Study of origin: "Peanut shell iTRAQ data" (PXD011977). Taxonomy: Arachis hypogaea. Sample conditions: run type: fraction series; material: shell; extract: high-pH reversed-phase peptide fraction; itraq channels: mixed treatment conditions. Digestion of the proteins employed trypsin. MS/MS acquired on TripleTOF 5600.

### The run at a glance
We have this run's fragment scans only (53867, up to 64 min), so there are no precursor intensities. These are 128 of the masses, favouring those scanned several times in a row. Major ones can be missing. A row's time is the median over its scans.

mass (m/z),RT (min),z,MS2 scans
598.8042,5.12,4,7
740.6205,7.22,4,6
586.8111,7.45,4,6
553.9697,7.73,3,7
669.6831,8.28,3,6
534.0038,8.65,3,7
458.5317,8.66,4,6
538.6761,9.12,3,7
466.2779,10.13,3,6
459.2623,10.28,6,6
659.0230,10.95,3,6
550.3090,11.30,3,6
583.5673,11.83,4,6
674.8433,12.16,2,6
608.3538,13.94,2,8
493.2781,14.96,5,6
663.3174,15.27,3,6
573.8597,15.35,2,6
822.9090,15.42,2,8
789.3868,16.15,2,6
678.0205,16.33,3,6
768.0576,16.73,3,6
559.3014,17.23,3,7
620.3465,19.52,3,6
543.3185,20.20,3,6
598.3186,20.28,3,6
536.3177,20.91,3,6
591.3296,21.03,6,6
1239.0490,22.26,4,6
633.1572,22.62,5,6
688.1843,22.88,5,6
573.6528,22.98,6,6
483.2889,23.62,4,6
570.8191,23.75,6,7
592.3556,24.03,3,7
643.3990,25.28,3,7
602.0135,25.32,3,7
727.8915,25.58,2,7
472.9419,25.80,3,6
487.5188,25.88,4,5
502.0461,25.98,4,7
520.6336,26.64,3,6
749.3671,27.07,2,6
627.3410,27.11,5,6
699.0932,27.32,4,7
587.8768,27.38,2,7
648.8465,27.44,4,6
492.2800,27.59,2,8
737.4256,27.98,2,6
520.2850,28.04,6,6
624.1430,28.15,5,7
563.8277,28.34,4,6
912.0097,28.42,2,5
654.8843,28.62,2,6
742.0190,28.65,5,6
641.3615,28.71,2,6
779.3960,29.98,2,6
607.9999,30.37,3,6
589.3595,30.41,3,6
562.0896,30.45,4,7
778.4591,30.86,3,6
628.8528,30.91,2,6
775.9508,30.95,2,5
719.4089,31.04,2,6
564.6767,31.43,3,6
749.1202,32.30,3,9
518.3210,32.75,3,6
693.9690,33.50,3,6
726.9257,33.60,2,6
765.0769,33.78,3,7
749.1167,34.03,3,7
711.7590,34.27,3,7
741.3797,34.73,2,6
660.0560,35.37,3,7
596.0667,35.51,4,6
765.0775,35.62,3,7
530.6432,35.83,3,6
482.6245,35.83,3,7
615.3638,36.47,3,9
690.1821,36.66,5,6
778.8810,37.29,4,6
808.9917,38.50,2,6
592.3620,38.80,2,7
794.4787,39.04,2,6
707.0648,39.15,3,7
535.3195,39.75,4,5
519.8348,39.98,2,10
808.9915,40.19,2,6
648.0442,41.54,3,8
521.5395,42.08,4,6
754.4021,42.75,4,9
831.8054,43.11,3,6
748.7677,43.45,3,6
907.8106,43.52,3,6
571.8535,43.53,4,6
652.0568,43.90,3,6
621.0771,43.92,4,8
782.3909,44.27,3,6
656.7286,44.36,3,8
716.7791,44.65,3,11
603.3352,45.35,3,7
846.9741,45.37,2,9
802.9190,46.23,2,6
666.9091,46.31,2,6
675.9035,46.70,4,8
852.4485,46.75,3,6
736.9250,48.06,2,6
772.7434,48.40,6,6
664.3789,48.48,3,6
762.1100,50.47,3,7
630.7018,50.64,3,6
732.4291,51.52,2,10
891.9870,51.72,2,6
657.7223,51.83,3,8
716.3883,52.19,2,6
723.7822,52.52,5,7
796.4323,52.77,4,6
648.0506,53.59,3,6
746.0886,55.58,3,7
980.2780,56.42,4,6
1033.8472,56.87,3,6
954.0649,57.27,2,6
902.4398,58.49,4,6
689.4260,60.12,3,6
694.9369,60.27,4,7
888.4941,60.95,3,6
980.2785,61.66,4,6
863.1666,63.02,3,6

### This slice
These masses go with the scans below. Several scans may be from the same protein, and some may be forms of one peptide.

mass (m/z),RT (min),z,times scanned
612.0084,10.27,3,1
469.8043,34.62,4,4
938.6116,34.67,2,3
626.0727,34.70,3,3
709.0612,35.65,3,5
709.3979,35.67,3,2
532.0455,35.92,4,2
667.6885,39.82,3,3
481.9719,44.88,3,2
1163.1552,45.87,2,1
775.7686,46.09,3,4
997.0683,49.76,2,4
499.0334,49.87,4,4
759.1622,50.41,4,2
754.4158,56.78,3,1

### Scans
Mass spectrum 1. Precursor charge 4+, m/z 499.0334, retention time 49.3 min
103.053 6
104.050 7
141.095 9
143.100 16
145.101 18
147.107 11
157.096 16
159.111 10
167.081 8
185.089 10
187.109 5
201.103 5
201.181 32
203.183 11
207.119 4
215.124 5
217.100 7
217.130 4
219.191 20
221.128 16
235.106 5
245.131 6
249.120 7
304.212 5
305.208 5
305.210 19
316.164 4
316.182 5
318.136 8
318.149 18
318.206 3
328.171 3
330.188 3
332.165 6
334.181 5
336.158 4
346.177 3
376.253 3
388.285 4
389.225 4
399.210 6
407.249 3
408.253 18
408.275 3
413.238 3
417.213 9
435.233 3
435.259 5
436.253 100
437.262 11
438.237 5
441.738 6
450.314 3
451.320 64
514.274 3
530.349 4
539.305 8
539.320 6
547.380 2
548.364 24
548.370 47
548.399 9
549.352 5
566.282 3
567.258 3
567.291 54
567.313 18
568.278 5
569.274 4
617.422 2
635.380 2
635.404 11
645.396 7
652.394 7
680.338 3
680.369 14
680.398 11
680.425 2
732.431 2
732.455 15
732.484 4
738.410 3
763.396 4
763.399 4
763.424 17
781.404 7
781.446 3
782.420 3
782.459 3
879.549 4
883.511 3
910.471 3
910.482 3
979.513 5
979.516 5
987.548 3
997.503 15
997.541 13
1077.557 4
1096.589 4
ID: [+304.2054]-MMLTFSVFPSPK[+304.2054]
Certainty: near certain
Explained peaks:
| m/z | ion |
|---|---|
| 104.050 | imm(M) |
| 159.111 | internal SV-CO |
| 187.109 | internal SV |
| 235.106 | internal FS |
| 245.131 | internal ML |
| 305.210 | cleaved tag |
| 318.206 | y_3++ |
| 328.171 | internal MLT-H2O |
| 346.177 | internal MLT |
| 408.253 | a_1 |
| 436.253 | b_1 |
| 451.320 | y_1 |
| 539.305 | a_2 |
| 548.370 | y_2 |
| 567.291 | b_2 |
| 635.404 | y_3 |
| 652.394 | a_3 |
| 680.369 | b_3 |
| 732.455 | y_4 |
| 763.424 | b_4-H2O |
| 910.482 | b_5-H2O |
| 997.503 | b_6-H2O |
| 1096.589 | b_7-H2O |

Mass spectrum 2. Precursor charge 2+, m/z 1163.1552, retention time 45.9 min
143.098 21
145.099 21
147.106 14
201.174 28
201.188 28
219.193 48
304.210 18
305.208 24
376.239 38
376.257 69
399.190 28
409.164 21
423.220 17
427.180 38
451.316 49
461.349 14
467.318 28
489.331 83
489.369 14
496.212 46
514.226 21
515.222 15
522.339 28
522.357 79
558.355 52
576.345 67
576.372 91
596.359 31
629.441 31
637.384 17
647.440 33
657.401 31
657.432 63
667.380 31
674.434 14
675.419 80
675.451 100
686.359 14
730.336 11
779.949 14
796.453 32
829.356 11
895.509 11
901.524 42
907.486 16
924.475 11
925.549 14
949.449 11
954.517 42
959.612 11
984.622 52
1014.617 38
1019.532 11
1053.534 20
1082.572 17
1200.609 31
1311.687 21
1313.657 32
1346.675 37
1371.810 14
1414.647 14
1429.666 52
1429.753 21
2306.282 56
ID: [+304.2054]-ALSVPELTQQMWDAK[+304.2054]
Certainty: near certain
Explained peaks:
| m/z | ion |
|---|---|
| 451.316 | y_1 |
| 489.331 | b_2 |
| 522.357 | y_2 |
| 558.355 | b_3-H2O |
| 576.372 | b_3 |
| 637.384 | y_3 |
| 657.432 | b_4-H2O |
| 901.524 | b_6 |
| 954.517 | y_5 |
| 1014.617 | b_7 |
| 1082.572 | y_6 |
| 1311.687 | y_8 |

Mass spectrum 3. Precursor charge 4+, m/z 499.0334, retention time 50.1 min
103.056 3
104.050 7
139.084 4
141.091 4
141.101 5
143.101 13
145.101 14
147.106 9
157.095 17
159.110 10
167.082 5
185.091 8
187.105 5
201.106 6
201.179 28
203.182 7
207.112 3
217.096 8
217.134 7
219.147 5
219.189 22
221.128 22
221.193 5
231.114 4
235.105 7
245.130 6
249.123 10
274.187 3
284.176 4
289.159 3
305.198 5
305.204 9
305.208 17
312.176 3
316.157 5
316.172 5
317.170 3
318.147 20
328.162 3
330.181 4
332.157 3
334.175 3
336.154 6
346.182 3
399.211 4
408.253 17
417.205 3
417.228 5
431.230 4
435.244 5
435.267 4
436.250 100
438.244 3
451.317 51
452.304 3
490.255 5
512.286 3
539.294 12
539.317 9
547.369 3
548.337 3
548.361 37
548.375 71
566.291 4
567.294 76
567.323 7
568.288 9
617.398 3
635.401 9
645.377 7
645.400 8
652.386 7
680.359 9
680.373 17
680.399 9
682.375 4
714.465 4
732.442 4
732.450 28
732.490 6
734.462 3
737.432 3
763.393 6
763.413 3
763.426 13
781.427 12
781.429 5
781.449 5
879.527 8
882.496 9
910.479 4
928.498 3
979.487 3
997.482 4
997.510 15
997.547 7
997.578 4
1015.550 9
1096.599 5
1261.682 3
Same precursor as scan 1. The peaks in common include scan 1's b_1, b_2, b_3, y_1, y_2, y_3 and y_4.
ID: [+304.2054]-MMLTFSVFPSPK[+304.2054]
Certainty: near certain
Explained peaks:
| m/z | ion |
|---|---|
| 104.050 | imm(M) |
| 167.082 | internal PS-H2O |
| 185.091 | internal PS |
| 221.128 | internal TF-CO |
| 231.114 | internal TF-H2O |
| 245.130 | internal ML |
| 249.123 | internal TF |
| 318.147 | internal TFS-H2O |
| 334.175 | internal FSV |
| 336.154 | internal TFS |
| 346.182 | internal MLT |
| 408.253 | a_1 |
| 431.230 | internal SVFP |
| 436.250 | b_1 |
| 451.317 | y_1 |
| 539.294 | a_2 |
| 548.375 | y_2 |
| 567.294 | b_2 |
| 617.398 | y_3-H2O |
| 635.401 | y_3 |
| 652.386 | a_3 |
| 680.373 | b_3 |
| 732.450 | y_4 |
| 763.413 | b_4-H2O |
| 781.427 | b_4 |
| 879.527 | y_5 |
| 910.479 | b_5-H2O |
| 928.498 | b_5 |
| 997.510 | b_6-H2O |
| 1096.599 | b_7-H2O |
| 1261.682 | b_8 |

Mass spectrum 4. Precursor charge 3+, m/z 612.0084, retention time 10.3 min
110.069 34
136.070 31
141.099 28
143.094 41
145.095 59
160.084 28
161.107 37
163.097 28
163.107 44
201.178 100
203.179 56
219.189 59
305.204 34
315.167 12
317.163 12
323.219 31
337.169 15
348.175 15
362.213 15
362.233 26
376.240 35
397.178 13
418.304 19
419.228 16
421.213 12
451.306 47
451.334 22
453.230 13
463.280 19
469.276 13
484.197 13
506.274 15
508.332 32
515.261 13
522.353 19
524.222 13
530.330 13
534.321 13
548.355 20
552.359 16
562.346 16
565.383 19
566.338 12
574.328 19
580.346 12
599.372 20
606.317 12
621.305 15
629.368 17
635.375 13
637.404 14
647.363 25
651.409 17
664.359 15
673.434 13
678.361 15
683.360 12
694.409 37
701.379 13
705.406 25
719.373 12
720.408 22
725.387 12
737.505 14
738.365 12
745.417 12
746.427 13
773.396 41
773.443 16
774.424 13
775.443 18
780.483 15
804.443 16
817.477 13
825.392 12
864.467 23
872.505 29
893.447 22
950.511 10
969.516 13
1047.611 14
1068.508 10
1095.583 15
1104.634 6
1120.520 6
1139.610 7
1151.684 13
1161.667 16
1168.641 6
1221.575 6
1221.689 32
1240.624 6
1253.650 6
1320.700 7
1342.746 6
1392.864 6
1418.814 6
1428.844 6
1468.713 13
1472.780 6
ID: no confident match

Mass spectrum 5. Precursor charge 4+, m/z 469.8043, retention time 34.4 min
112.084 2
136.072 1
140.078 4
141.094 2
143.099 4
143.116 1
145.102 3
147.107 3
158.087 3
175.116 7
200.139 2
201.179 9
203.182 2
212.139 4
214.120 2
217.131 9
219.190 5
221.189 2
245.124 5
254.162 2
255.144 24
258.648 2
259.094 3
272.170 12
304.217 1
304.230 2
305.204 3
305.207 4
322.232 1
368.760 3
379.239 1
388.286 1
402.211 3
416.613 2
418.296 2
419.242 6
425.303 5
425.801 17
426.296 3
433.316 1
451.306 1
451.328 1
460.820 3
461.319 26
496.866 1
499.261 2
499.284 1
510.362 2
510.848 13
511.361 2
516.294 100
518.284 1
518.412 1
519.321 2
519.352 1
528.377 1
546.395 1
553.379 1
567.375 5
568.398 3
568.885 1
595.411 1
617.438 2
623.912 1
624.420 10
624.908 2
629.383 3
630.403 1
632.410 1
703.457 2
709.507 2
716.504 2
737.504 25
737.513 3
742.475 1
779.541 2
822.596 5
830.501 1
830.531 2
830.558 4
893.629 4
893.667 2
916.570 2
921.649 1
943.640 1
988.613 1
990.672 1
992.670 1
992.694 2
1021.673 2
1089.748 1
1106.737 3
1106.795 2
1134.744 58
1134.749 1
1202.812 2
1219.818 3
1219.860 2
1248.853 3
ID: [+304.2054]-K[+304.2054]LAVNLIPFPR
Certainty: near certain
Explained peaks:
| m/z | ion |
|---|---|
| 175.116 | y_1 |
| 214.120 | internal VN |
| 254.162 | y_2-H2O |
| 255.144 | y_2-NH3 |
| 258.648 | y_4++ |
| 272.170 | y_2 |
| 402.211 | y_3-NH3 |
| 419.242 | y_3 |
| 425.801 | b_2++ |
| 461.319 | b_3++ |
| 499.261 | y_4-NH3 |
| 510.848 | b_4++ |
| 516.294 | y_4 |
| 624.420 | b_6++ |
| 629.383 | y_5 |
| 709.507 | a_1 |
| 737.513 | b_1 |
| 742.475 | y_6 |
| 822.596 | a_2 |
| 893.629 | a_3 |
| 921.649 | b_3 |
| 1134.744 | b_5 |

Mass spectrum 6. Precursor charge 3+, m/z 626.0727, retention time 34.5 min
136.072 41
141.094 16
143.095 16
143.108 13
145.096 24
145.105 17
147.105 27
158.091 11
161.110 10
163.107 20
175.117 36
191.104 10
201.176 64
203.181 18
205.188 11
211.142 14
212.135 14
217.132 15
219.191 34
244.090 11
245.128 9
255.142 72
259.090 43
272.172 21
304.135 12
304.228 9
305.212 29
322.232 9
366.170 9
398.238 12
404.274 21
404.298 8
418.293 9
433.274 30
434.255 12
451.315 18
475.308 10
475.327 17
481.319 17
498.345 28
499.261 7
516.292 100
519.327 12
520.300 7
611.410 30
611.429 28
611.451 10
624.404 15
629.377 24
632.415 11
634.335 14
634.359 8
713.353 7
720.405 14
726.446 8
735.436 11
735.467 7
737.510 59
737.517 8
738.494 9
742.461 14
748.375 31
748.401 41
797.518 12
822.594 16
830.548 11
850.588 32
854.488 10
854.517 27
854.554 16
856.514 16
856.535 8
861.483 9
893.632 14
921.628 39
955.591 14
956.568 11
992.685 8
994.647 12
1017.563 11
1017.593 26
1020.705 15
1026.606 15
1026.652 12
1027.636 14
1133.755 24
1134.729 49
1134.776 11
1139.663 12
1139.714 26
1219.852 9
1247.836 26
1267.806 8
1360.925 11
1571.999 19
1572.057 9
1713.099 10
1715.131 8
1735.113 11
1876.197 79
The same neutral mass as scan 5, in a different charge state and at about the same time. The peaks in common include that scan's b_1, b_3, b_5, y_1, y_2, y_4, y_5 and y_6.
ID: [+304.2054]-K[+304.2054]LAVNLIPFPR
Certainty: near certain
Explained peaks:
| m/z | ion |
|---|---|
| 158.091 | y_1-NH3 |
| 175.117 | y_1 |
| 255.142 | y_2-NH3 |
| 272.172 | y_2 |
| 305.212 | cleaved tag |
| 398.238 | internal LAVN |
| 499.261 | y_4-NH3 |
| 516.292 | y_4 |
| 629.377 | y_5 |
| 737.510 | b_1 |
| 742.461 | y_6 |
| 822.594 | a_2 |
| 850.588 | b_2 |
| 856.514 | y_7 |
| 893.632 | a_3 |
| 921.628 | b_3 |
| 955.591 | y_8 |
| 1020.705 | b_4 |
| 1026.606 | y_9 |
| 1134.729 | b_5 |
| 1139.714 | y_10 |
| 1247.836 | b_6 |
| 1360.925 | b_7 |
| 1876.197 | precursor |

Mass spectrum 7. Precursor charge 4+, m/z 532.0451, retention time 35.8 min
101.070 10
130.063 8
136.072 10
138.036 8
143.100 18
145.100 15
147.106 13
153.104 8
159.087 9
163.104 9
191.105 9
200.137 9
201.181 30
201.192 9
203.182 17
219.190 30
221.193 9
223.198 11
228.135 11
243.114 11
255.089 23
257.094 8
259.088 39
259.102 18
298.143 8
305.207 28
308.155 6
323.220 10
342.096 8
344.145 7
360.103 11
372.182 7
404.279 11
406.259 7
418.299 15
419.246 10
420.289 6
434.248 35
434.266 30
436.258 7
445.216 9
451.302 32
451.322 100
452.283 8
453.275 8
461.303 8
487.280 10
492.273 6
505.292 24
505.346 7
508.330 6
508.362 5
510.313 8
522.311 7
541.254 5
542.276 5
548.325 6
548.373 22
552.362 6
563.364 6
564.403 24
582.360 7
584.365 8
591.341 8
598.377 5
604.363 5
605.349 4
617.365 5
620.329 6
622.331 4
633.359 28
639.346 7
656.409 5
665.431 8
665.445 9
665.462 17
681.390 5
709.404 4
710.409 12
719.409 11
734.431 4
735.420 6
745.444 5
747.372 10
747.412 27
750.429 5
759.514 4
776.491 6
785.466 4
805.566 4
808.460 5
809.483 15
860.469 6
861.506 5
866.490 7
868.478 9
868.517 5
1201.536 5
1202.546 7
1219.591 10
ID: [+304.2054]-EAQNLEDDLQTLK[+304.2054]
Certainty: near certain
Explained peaks:
| m/z | ion |
|---|---|
| 101.070 | imm(Q) |
| 342.096 | internal EDD-H2O |
| 344.145 | internal DDL |
| 360.103 | internal EDD |
| 406.259 | a_1 |
| 434.248 | b_1 |
| 451.322 | y_1 |
| 487.280 | b_2-H2O |
| 505.292 | b_2 |
| 564.403 | y_2 |
| 605.349 | a_3 |
| 633.359 | b_3 |
| 665.445 | y_3 |
| 681.390 | y_9-NH3++ |
| 776.491 | y_4-NH3 |
| 860.469 | b_5 |
| 1202.546 | b_8-NH3 |
| 1219.591 | b_8 |

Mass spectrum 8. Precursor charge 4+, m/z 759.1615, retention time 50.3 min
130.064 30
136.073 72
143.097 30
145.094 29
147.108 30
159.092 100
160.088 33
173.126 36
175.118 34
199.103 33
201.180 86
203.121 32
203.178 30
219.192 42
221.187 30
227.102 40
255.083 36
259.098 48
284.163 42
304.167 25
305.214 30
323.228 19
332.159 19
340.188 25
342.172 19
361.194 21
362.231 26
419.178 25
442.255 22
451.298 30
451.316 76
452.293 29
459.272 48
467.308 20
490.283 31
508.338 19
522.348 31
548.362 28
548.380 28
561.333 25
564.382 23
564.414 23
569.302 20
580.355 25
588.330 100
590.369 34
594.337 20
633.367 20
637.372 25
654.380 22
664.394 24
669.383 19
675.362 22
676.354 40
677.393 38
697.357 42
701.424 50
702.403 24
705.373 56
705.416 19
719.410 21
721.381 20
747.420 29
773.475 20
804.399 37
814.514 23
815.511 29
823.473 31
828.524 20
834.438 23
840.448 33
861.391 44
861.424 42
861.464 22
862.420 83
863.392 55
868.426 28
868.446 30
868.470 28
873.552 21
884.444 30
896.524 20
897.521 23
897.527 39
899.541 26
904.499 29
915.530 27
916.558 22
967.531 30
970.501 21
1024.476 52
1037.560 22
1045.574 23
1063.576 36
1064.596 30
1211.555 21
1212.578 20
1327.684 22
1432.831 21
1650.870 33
ID: [+304.2054]-GSQQYVSLTVPELTQQM[+15.9949]WDAK[+304.2054]
Certainty: near certain
Explained peaks:
| m/z | ion |
|---|---|
| 136.073 | imm(Y) |
| 159.092 | imm(W) |
| 305.214 | cleaved tag |
| 362.231 | b_1 |
| 451.316 | y_1 |
| 522.348 | y_2 |
| 637.372 | y_3 |
| 705.373 | b_4 |
| 823.473 | y_4 |
| 840.448 | a_5 |
| 868.446 | b_5 |
| 967.531 | b_6 |
| 970.501 | y_5 |
| 1327.684 | y_8 |

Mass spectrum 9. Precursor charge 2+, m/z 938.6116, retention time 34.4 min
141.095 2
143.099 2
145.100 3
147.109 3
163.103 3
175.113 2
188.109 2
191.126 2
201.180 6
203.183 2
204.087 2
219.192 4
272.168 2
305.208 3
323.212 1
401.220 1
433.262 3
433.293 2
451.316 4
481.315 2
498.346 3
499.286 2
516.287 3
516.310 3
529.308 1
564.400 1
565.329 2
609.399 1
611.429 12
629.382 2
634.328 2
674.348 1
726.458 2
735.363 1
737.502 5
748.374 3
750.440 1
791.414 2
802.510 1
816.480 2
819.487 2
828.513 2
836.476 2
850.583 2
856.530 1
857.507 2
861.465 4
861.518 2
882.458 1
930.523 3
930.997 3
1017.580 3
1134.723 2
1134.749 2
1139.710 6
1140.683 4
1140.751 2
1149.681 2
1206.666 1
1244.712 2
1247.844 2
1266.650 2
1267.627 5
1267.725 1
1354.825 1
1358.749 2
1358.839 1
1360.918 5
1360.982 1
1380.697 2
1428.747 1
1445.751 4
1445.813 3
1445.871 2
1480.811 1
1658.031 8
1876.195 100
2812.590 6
Same neutral mass as scan 6, at another charge and at about the same time. The peaks in common include scan 6's b_2, b_5, b_6, b_7, y_2, y_4, y_5 and y_10.
ID: [+304.2054]-K[+304.2054]LAVNLIPFPR
Certainty: very likely
Explained peaks:
| m/z | ion |
|---|---|
| 272.168 | y_2 |
| 516.287 | y_4 |
| 629.382 | y_5 |
| 737.502 | b_1 |
| 850.583 | b_2 |
| 1134.749 | b_5 |
| 1139.710 | y_10 |
| 1247.844 | b_6 |
| 1360.918 | b_7 |
| 1876.195 | precursor |
Apparently also in the isolation window: [+304.2054]-QSNNIYGADIPLLR, charge 2, m/z 939.53; its peaks: y_5 611.429, y_6 726.458, y_9 1017.580, b_9 1267.627, y_12 1358.749

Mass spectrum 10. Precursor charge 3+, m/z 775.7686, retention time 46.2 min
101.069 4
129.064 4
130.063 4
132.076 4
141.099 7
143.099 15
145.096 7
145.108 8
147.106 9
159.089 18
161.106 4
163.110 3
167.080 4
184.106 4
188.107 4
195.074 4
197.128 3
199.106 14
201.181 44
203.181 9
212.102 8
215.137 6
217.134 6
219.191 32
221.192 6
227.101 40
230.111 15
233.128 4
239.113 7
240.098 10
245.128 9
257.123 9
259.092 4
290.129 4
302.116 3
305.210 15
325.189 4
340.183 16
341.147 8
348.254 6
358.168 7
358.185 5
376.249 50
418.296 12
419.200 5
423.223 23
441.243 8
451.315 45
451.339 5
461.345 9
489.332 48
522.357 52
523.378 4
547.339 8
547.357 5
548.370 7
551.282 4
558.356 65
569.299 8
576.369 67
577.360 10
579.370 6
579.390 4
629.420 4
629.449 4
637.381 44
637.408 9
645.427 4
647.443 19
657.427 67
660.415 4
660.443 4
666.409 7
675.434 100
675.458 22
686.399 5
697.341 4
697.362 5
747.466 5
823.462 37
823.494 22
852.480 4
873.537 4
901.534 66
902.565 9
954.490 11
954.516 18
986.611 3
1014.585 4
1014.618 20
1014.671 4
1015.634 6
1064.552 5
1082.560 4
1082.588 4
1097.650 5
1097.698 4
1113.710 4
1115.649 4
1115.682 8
Same neutral mass as scan 2, at another charge and at about the same time. Shared peaks include that scan's b_2, b_3, b_6, b_7, y_1, y_2, y_3 and y_6.
ID: [+304.2054]-ALSVPELTQQMWDAK[+304.2054]
Certainty: near certain
Explained peaks:
| m/z | ion |
|---|---|
| 159.089 | imm(W) |
| 197.128 | internal VP |
| 199.106 | internal PE-CO |
| 215.137 | internal LT |
| 227.101 | internal PE |
| 257.123 | internal QQ |
| 302.116 | internal WD |
| 305.210 | cleaved tag |
| 348.254 | a_1 |
| 376.249 | b_1 |
| 451.315 | y_1 |
| 461.345 | a_2 |
| 489.332 | b_2 |
| 522.357 | y_2 |
| 548.370 | a_3 |
| 558.356 | b_3-H2O |
| 576.369 | b_3 |
| 637.381 | y_3 |
| 647.443 | a_4 |
| 657.427 | b_4-H2O |
| 675.434 | b_4 |
| 823.462 | y_4 |
| 873.537 | a_6 |
| 901.534 | b_6 |
| 954.490 | y_5 |
| 1014.618 | b_7 |
| 1064.552 | y_6-H2O |
| 1082.560 | y_6 |
| 1097.650 | b_8-H2O |
| 1115.649 | b_8 |

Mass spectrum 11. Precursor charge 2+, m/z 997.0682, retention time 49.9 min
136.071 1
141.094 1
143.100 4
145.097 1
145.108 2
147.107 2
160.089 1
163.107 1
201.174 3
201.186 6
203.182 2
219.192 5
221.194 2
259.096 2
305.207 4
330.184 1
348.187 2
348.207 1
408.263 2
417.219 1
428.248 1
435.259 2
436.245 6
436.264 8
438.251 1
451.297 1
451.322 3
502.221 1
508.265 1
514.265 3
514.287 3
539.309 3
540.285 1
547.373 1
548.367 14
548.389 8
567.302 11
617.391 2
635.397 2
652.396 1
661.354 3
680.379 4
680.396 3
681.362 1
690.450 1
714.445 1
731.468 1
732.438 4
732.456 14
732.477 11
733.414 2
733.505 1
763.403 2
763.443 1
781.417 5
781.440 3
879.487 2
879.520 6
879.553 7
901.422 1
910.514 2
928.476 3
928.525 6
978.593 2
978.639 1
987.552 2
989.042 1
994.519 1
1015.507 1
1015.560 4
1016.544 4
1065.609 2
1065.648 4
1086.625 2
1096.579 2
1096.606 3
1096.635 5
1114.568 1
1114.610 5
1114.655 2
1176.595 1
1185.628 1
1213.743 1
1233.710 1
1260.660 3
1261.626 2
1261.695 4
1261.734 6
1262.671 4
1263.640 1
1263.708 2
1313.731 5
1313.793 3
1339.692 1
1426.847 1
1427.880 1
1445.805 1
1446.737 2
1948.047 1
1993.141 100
Same neutral mass as scan 1, in a different charge state. The peaks in common include scan 1's b_1, b_2, b_3, y_1, y_2, y_3 and y_4.
ID: [+304.2054]-MMLTFSVFPSPK[+304.2054]
Certainty: near certain
Explained peaks:
| m/z | ion |
|---|---|
| 408.263 | a_1 |
| 436.245 | b_1 |
| 451.322 | y_1 |
| 539.309 | a_2 |
| 548.367 | y_2 |
| 567.302 | b_2 |
| 617.391 | y_3-H2O |
| 635.397 | y_3 |
| 652.396 | a_3 |
| 680.379 | b_3 |
| 714.445 | y_4-H2O |
| 732.456 | y_4 |
| 763.403 | b_4-H2O |
| 781.417 | b_4 |
| 879.520 | y_5 |
| 928.476 | b_5 |
| 978.593 | y_6 |
| 1015.507 | b_6 |
| 1065.609 | y_7 |
| 1096.579 | b_7-H2O |
| 1114.610 | b_7 |
| 1313.731 | y_9 |
| 1426.847 | y_10 |

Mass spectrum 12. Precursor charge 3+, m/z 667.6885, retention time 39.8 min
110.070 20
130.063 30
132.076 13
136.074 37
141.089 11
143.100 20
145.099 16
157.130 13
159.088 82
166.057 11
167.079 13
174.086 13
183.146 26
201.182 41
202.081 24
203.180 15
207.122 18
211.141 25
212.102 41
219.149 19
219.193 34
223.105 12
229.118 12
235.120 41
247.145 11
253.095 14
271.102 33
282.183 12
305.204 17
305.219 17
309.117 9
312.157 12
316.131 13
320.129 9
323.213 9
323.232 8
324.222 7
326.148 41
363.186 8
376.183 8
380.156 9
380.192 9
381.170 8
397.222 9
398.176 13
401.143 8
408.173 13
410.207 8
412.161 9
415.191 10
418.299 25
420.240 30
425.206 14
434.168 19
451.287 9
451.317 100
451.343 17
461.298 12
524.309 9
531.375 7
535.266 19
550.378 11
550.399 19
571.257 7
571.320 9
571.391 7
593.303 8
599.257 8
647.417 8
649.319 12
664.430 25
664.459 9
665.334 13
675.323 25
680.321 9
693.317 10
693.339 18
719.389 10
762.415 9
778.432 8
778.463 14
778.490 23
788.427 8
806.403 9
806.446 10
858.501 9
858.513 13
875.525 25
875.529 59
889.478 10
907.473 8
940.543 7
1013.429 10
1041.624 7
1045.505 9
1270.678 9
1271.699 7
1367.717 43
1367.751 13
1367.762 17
ID: NSSYFVEWIPNNVK[+304.2054]
Certainty: near certain
Explained peaks:
| m/z | ion |
|---|---|
| 136.074 | imm(Y) |
| 174.086 | a_2 |
| 202.081 | b_2 |
| 271.102 | b_3-H2O |
| 434.168 | b_4-H2O |
| 451.317 | y_1 |
| 550.378 | y_2 |
| 599.257 | b_5 |
| 664.430 | y_3 |
| 778.463 | y_4 |
| 858.501 | y_5-NH3 |
| 875.525 | y_5 |
| 1013.429 | b_8 |

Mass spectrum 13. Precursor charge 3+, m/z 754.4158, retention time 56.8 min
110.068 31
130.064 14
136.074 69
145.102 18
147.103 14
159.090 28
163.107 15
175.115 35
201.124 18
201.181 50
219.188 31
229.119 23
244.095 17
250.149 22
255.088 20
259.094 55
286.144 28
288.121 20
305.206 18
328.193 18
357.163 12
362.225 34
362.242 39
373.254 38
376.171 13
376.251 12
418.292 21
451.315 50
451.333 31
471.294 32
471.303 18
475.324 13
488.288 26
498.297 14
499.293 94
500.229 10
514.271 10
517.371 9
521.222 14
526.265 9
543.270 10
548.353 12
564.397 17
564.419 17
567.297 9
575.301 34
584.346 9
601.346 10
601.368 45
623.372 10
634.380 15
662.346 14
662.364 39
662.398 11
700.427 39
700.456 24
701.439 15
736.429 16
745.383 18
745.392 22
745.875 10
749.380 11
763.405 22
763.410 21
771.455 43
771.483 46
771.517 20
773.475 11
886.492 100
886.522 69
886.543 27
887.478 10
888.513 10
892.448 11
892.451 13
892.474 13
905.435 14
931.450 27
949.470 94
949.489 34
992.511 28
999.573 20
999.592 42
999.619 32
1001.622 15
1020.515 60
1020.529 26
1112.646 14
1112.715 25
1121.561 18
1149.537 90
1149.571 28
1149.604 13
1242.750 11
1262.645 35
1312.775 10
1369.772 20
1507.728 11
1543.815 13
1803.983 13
ID: [+304.2054]-GHYTEGAELIDAVLDVVR
Certainty: near certain
Explained peaks:
| m/z | ion |
|---|---|
| 136.074 | imm(Y) |
| 250.149 | b_2++ |
| 288.121 | internal TEG |
| 373.254 | y_3 |
| 471.294 | a_2 |
| 488.288 | y_4 |
| 499.293 | b_2 |
| 584.346 | y_5-NH3 |
| 601.368 | y_5 |
| 662.364 | b_3 |
| 700.427 | y_6 |
| 745.392 | b_4-H2O |
| 745.875 | b_11++ |
| 763.405 | b_4 |
| 771.483 | y_7 |
| 886.492 | y_8 |
| 887.478 | b_14++ |
| 892.448 | b_5 |
| 931.450 | b_6-H2O |
| 949.470 | b_6 |
| 992.511 | a_7 |
| 999.592 | y_9 |
| 1020.515 | b_7 |
| 1112.646 | y_10 |
| 1121.561 | a_8 |
| 1149.537 | b_8 |
| 1262.645 | b_9 |
| 1369.772 | y_13 |

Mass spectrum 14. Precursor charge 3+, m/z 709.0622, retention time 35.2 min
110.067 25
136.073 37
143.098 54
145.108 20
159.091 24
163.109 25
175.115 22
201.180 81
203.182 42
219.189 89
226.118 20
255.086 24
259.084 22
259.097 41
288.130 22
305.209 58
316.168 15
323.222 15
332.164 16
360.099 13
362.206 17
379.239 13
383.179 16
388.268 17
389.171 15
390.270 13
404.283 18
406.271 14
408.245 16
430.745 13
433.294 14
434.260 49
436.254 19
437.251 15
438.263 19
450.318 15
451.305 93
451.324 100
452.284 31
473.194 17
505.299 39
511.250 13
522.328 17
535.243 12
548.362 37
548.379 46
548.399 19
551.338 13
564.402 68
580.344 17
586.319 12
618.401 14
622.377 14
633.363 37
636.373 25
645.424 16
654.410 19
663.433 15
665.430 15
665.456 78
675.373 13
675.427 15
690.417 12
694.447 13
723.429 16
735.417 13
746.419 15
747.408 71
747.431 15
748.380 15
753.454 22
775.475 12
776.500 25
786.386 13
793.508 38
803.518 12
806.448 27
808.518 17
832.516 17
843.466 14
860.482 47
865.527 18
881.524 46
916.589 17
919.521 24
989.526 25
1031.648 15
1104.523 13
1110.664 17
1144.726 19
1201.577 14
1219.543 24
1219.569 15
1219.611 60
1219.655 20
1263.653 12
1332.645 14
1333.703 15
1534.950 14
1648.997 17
The same neutral mass as scan 7, in a different charge state. Shared peaks include that scan's b_2, b_3, b_5, b_8, y_1, y_2 and y_3.
ID: [+304.2054]-EAQNLEDDLQTLK[+304.2054]
Certainty: near certain
Explained peaks:
| m/z | ion |
|---|---|
| 406.271 | a_1 |
| 434.260 | b_1 |
| 451.324 | y_1 |
| 473.194 | internal LEDD |
| 505.299 | b_2 |
| 564.402 | y_2 |
| 633.363 | b_3 |
| 665.456 | y_3 |
| 747.408 | b_4 |
| 776.500 | y_4-NH3 |
| 793.508 | y_4 |
| 843.466 | b_5-NH3 |
| 860.482 | b_5 |
| 989.526 | b_6 |
| 1201.577 | b_8-H2O |
| 1219.569 | b_8 |
| 1332.645 | b_9 |

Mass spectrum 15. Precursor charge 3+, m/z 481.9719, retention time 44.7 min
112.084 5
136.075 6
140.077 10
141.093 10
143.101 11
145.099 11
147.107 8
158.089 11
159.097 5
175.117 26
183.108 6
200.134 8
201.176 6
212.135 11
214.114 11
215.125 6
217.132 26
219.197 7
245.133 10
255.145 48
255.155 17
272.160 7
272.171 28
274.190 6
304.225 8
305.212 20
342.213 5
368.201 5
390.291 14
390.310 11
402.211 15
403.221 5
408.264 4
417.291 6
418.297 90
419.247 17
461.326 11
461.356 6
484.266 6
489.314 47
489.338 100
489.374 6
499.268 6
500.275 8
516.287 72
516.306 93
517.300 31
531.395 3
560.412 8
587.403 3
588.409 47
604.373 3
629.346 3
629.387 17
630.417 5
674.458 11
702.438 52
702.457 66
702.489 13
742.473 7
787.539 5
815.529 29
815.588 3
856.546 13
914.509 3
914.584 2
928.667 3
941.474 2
Compared with scan 5, this peptide measures about 432.29 Da lighter. Shared peaks include that scan's y_1, y_2, y_3, y_4, y_5 and y_6. Shifted by that mass: that scan's b_5 to 702.438 (b_4 here).
ID: [+304.2054]-LAVNLIPFPR
Certainty: near certain
Explained peaks:
| m/z | ion |
|---|---|
| 158.089 | y_1-NH3 |
| 175.117 | y_1 |
| 255.145 | y_2-NH3 |
| 272.171 | y_2 |
| 305.212 | cleaved tag |
| 402.211 | y_3-NH3 |
| 418.297 | b_1 |
| 419.247 | y_3 |
| 489.338 | b_2 |
| 499.268 | y_4-NH3 |
| 516.287 | y_4 |
| 560.412 | a_3 |
| 588.409 | b_3 |
| 629.387 | y_5 |
| 702.438 | b_4 |
| 742.473 | y_6 |
| 787.539 | a_5 |
| 815.529 | b_5 |

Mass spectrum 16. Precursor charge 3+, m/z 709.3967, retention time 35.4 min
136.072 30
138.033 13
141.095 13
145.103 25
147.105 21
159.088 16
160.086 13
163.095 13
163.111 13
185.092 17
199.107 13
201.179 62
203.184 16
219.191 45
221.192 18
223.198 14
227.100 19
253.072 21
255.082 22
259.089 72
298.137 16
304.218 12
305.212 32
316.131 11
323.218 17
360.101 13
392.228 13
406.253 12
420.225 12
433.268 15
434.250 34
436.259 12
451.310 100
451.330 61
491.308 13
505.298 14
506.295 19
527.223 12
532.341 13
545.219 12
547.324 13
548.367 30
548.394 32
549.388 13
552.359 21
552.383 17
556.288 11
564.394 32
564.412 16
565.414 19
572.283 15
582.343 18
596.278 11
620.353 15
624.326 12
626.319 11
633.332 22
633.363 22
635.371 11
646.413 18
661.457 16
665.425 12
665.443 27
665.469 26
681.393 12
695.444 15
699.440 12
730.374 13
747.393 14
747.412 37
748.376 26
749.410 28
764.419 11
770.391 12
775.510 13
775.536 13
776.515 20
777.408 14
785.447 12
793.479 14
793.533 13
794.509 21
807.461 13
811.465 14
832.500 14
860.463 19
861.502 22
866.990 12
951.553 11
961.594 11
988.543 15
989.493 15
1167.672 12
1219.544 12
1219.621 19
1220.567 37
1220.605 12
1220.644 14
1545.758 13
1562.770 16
Compared with scan 14, the neutral mass is about 1.00 Da heavier. Recurring here: scan 14's b_1, b_2, b_3, y_2 and y_3. Moved by the same mass: scan 14's b_8 to 1220.567.
ID: [+304.2054]-EAQN[+0.9840]LEDDLQTLK[+304.2054]
Certainty: toss-up
Not ruled out: [+304.2054]-EAQNLEDDLQTLK[+304.2054] as its M+1 isotope (toss-up)
Explained peaks for the leading candidate:
| m/z | ion |
|---|---|
| 305.212 | cleaved tag |
| 406.253 | a_1 |
| 434.250 | b_1 |
| 451.310 | y_1 |
| 505.298 | b_2 |
| 564.394 | y_2 |
| 633.363 | b_3 |
| 665.443 | y_3 |
| 730.374 | b_4-H2O |
| 747.412 | y_10++ |
| 748.376 | b_4 |
| 775.510 | y_4-H2O |
| 1220.567 | b_8 |
| 1562.770 | b_11 |

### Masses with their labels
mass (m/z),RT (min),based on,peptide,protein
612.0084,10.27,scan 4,unknown,-
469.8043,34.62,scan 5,[+304.2054]-K[+304.2054]LAVNLIPFPR,Tubulin beta chain (A0A444YG88)
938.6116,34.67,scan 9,[+304.2054]-K[+304.2054]LAVNLIPFPR,Tubulin beta chain (A0A444YG88)
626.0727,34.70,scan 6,[+304.2054]-K[+304.2054]LAVNLIPFPR,Tubulin beta chain (A0A444YG88)
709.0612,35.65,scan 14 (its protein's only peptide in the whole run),[+304.2054]-EAQNLEDDLQTLK[+304.2054],BRO1 domain-containing protein (A0A445BEV0) (rests on one peptide)
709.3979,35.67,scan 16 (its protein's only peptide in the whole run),[+304.2054]-EAQN[+0.9840]LEDDLQTLK[+304.2054] (uncertain),BRO1 domain-containing protein (A0A445BEV0) (rests on one peptide)
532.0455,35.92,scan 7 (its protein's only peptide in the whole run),[+304.2054]-EAQNLEDDLQTLK[+304.2054],BRO1 domain-containing protein (A0A445BEV0) (rests on one peptide)
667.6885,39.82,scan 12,NSSYFVEWIPNNVK[+304.2054],Tubulin beta chain (A0A444YG88)
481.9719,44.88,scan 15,[+304.2054]-LAVNLIPFPR,Tubulin beta chain (A0A444YG88)
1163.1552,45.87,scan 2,[+304.2054]-ALSVPELTQQMWDAK[+304.2054],a variant or close relative of Tubulin beta chain (A0A444YG88)
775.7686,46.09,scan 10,[+304.2054]-ALSVPELTQQMWDAK[+304.2054],a variant or close relative of Tubulin beta chain (A0A444YG88)
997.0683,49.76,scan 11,[+304.2054]-MMLTFSVFPSPK[+304.2054],Tubulin beta chain (A0A444YG88)
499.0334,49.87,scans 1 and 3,[+304.2054]-MMLTFSVFPSPK[+304.2054],Tubulin beta chain (A0A444YG88)
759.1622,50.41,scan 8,[+304.2054]-GSQQYVSLTVPELTQQM[+15.9949]WDAK[+304.2054],Tubulin beta chain (A0A444YG88)
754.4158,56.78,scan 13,[+304.2054]-GHYTEGAELIDAVLDVVR,a variant or close relative of Tubulin beta chain (A0A444YG88)

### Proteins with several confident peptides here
- Scans 1, 2, 3, 5, 6, 8, 9, 10, 11, 12, 13 and 15: 7 peptides of Tubulin beta chain (Ahy_B06g079820, A0A444YG88) or of its close relatives.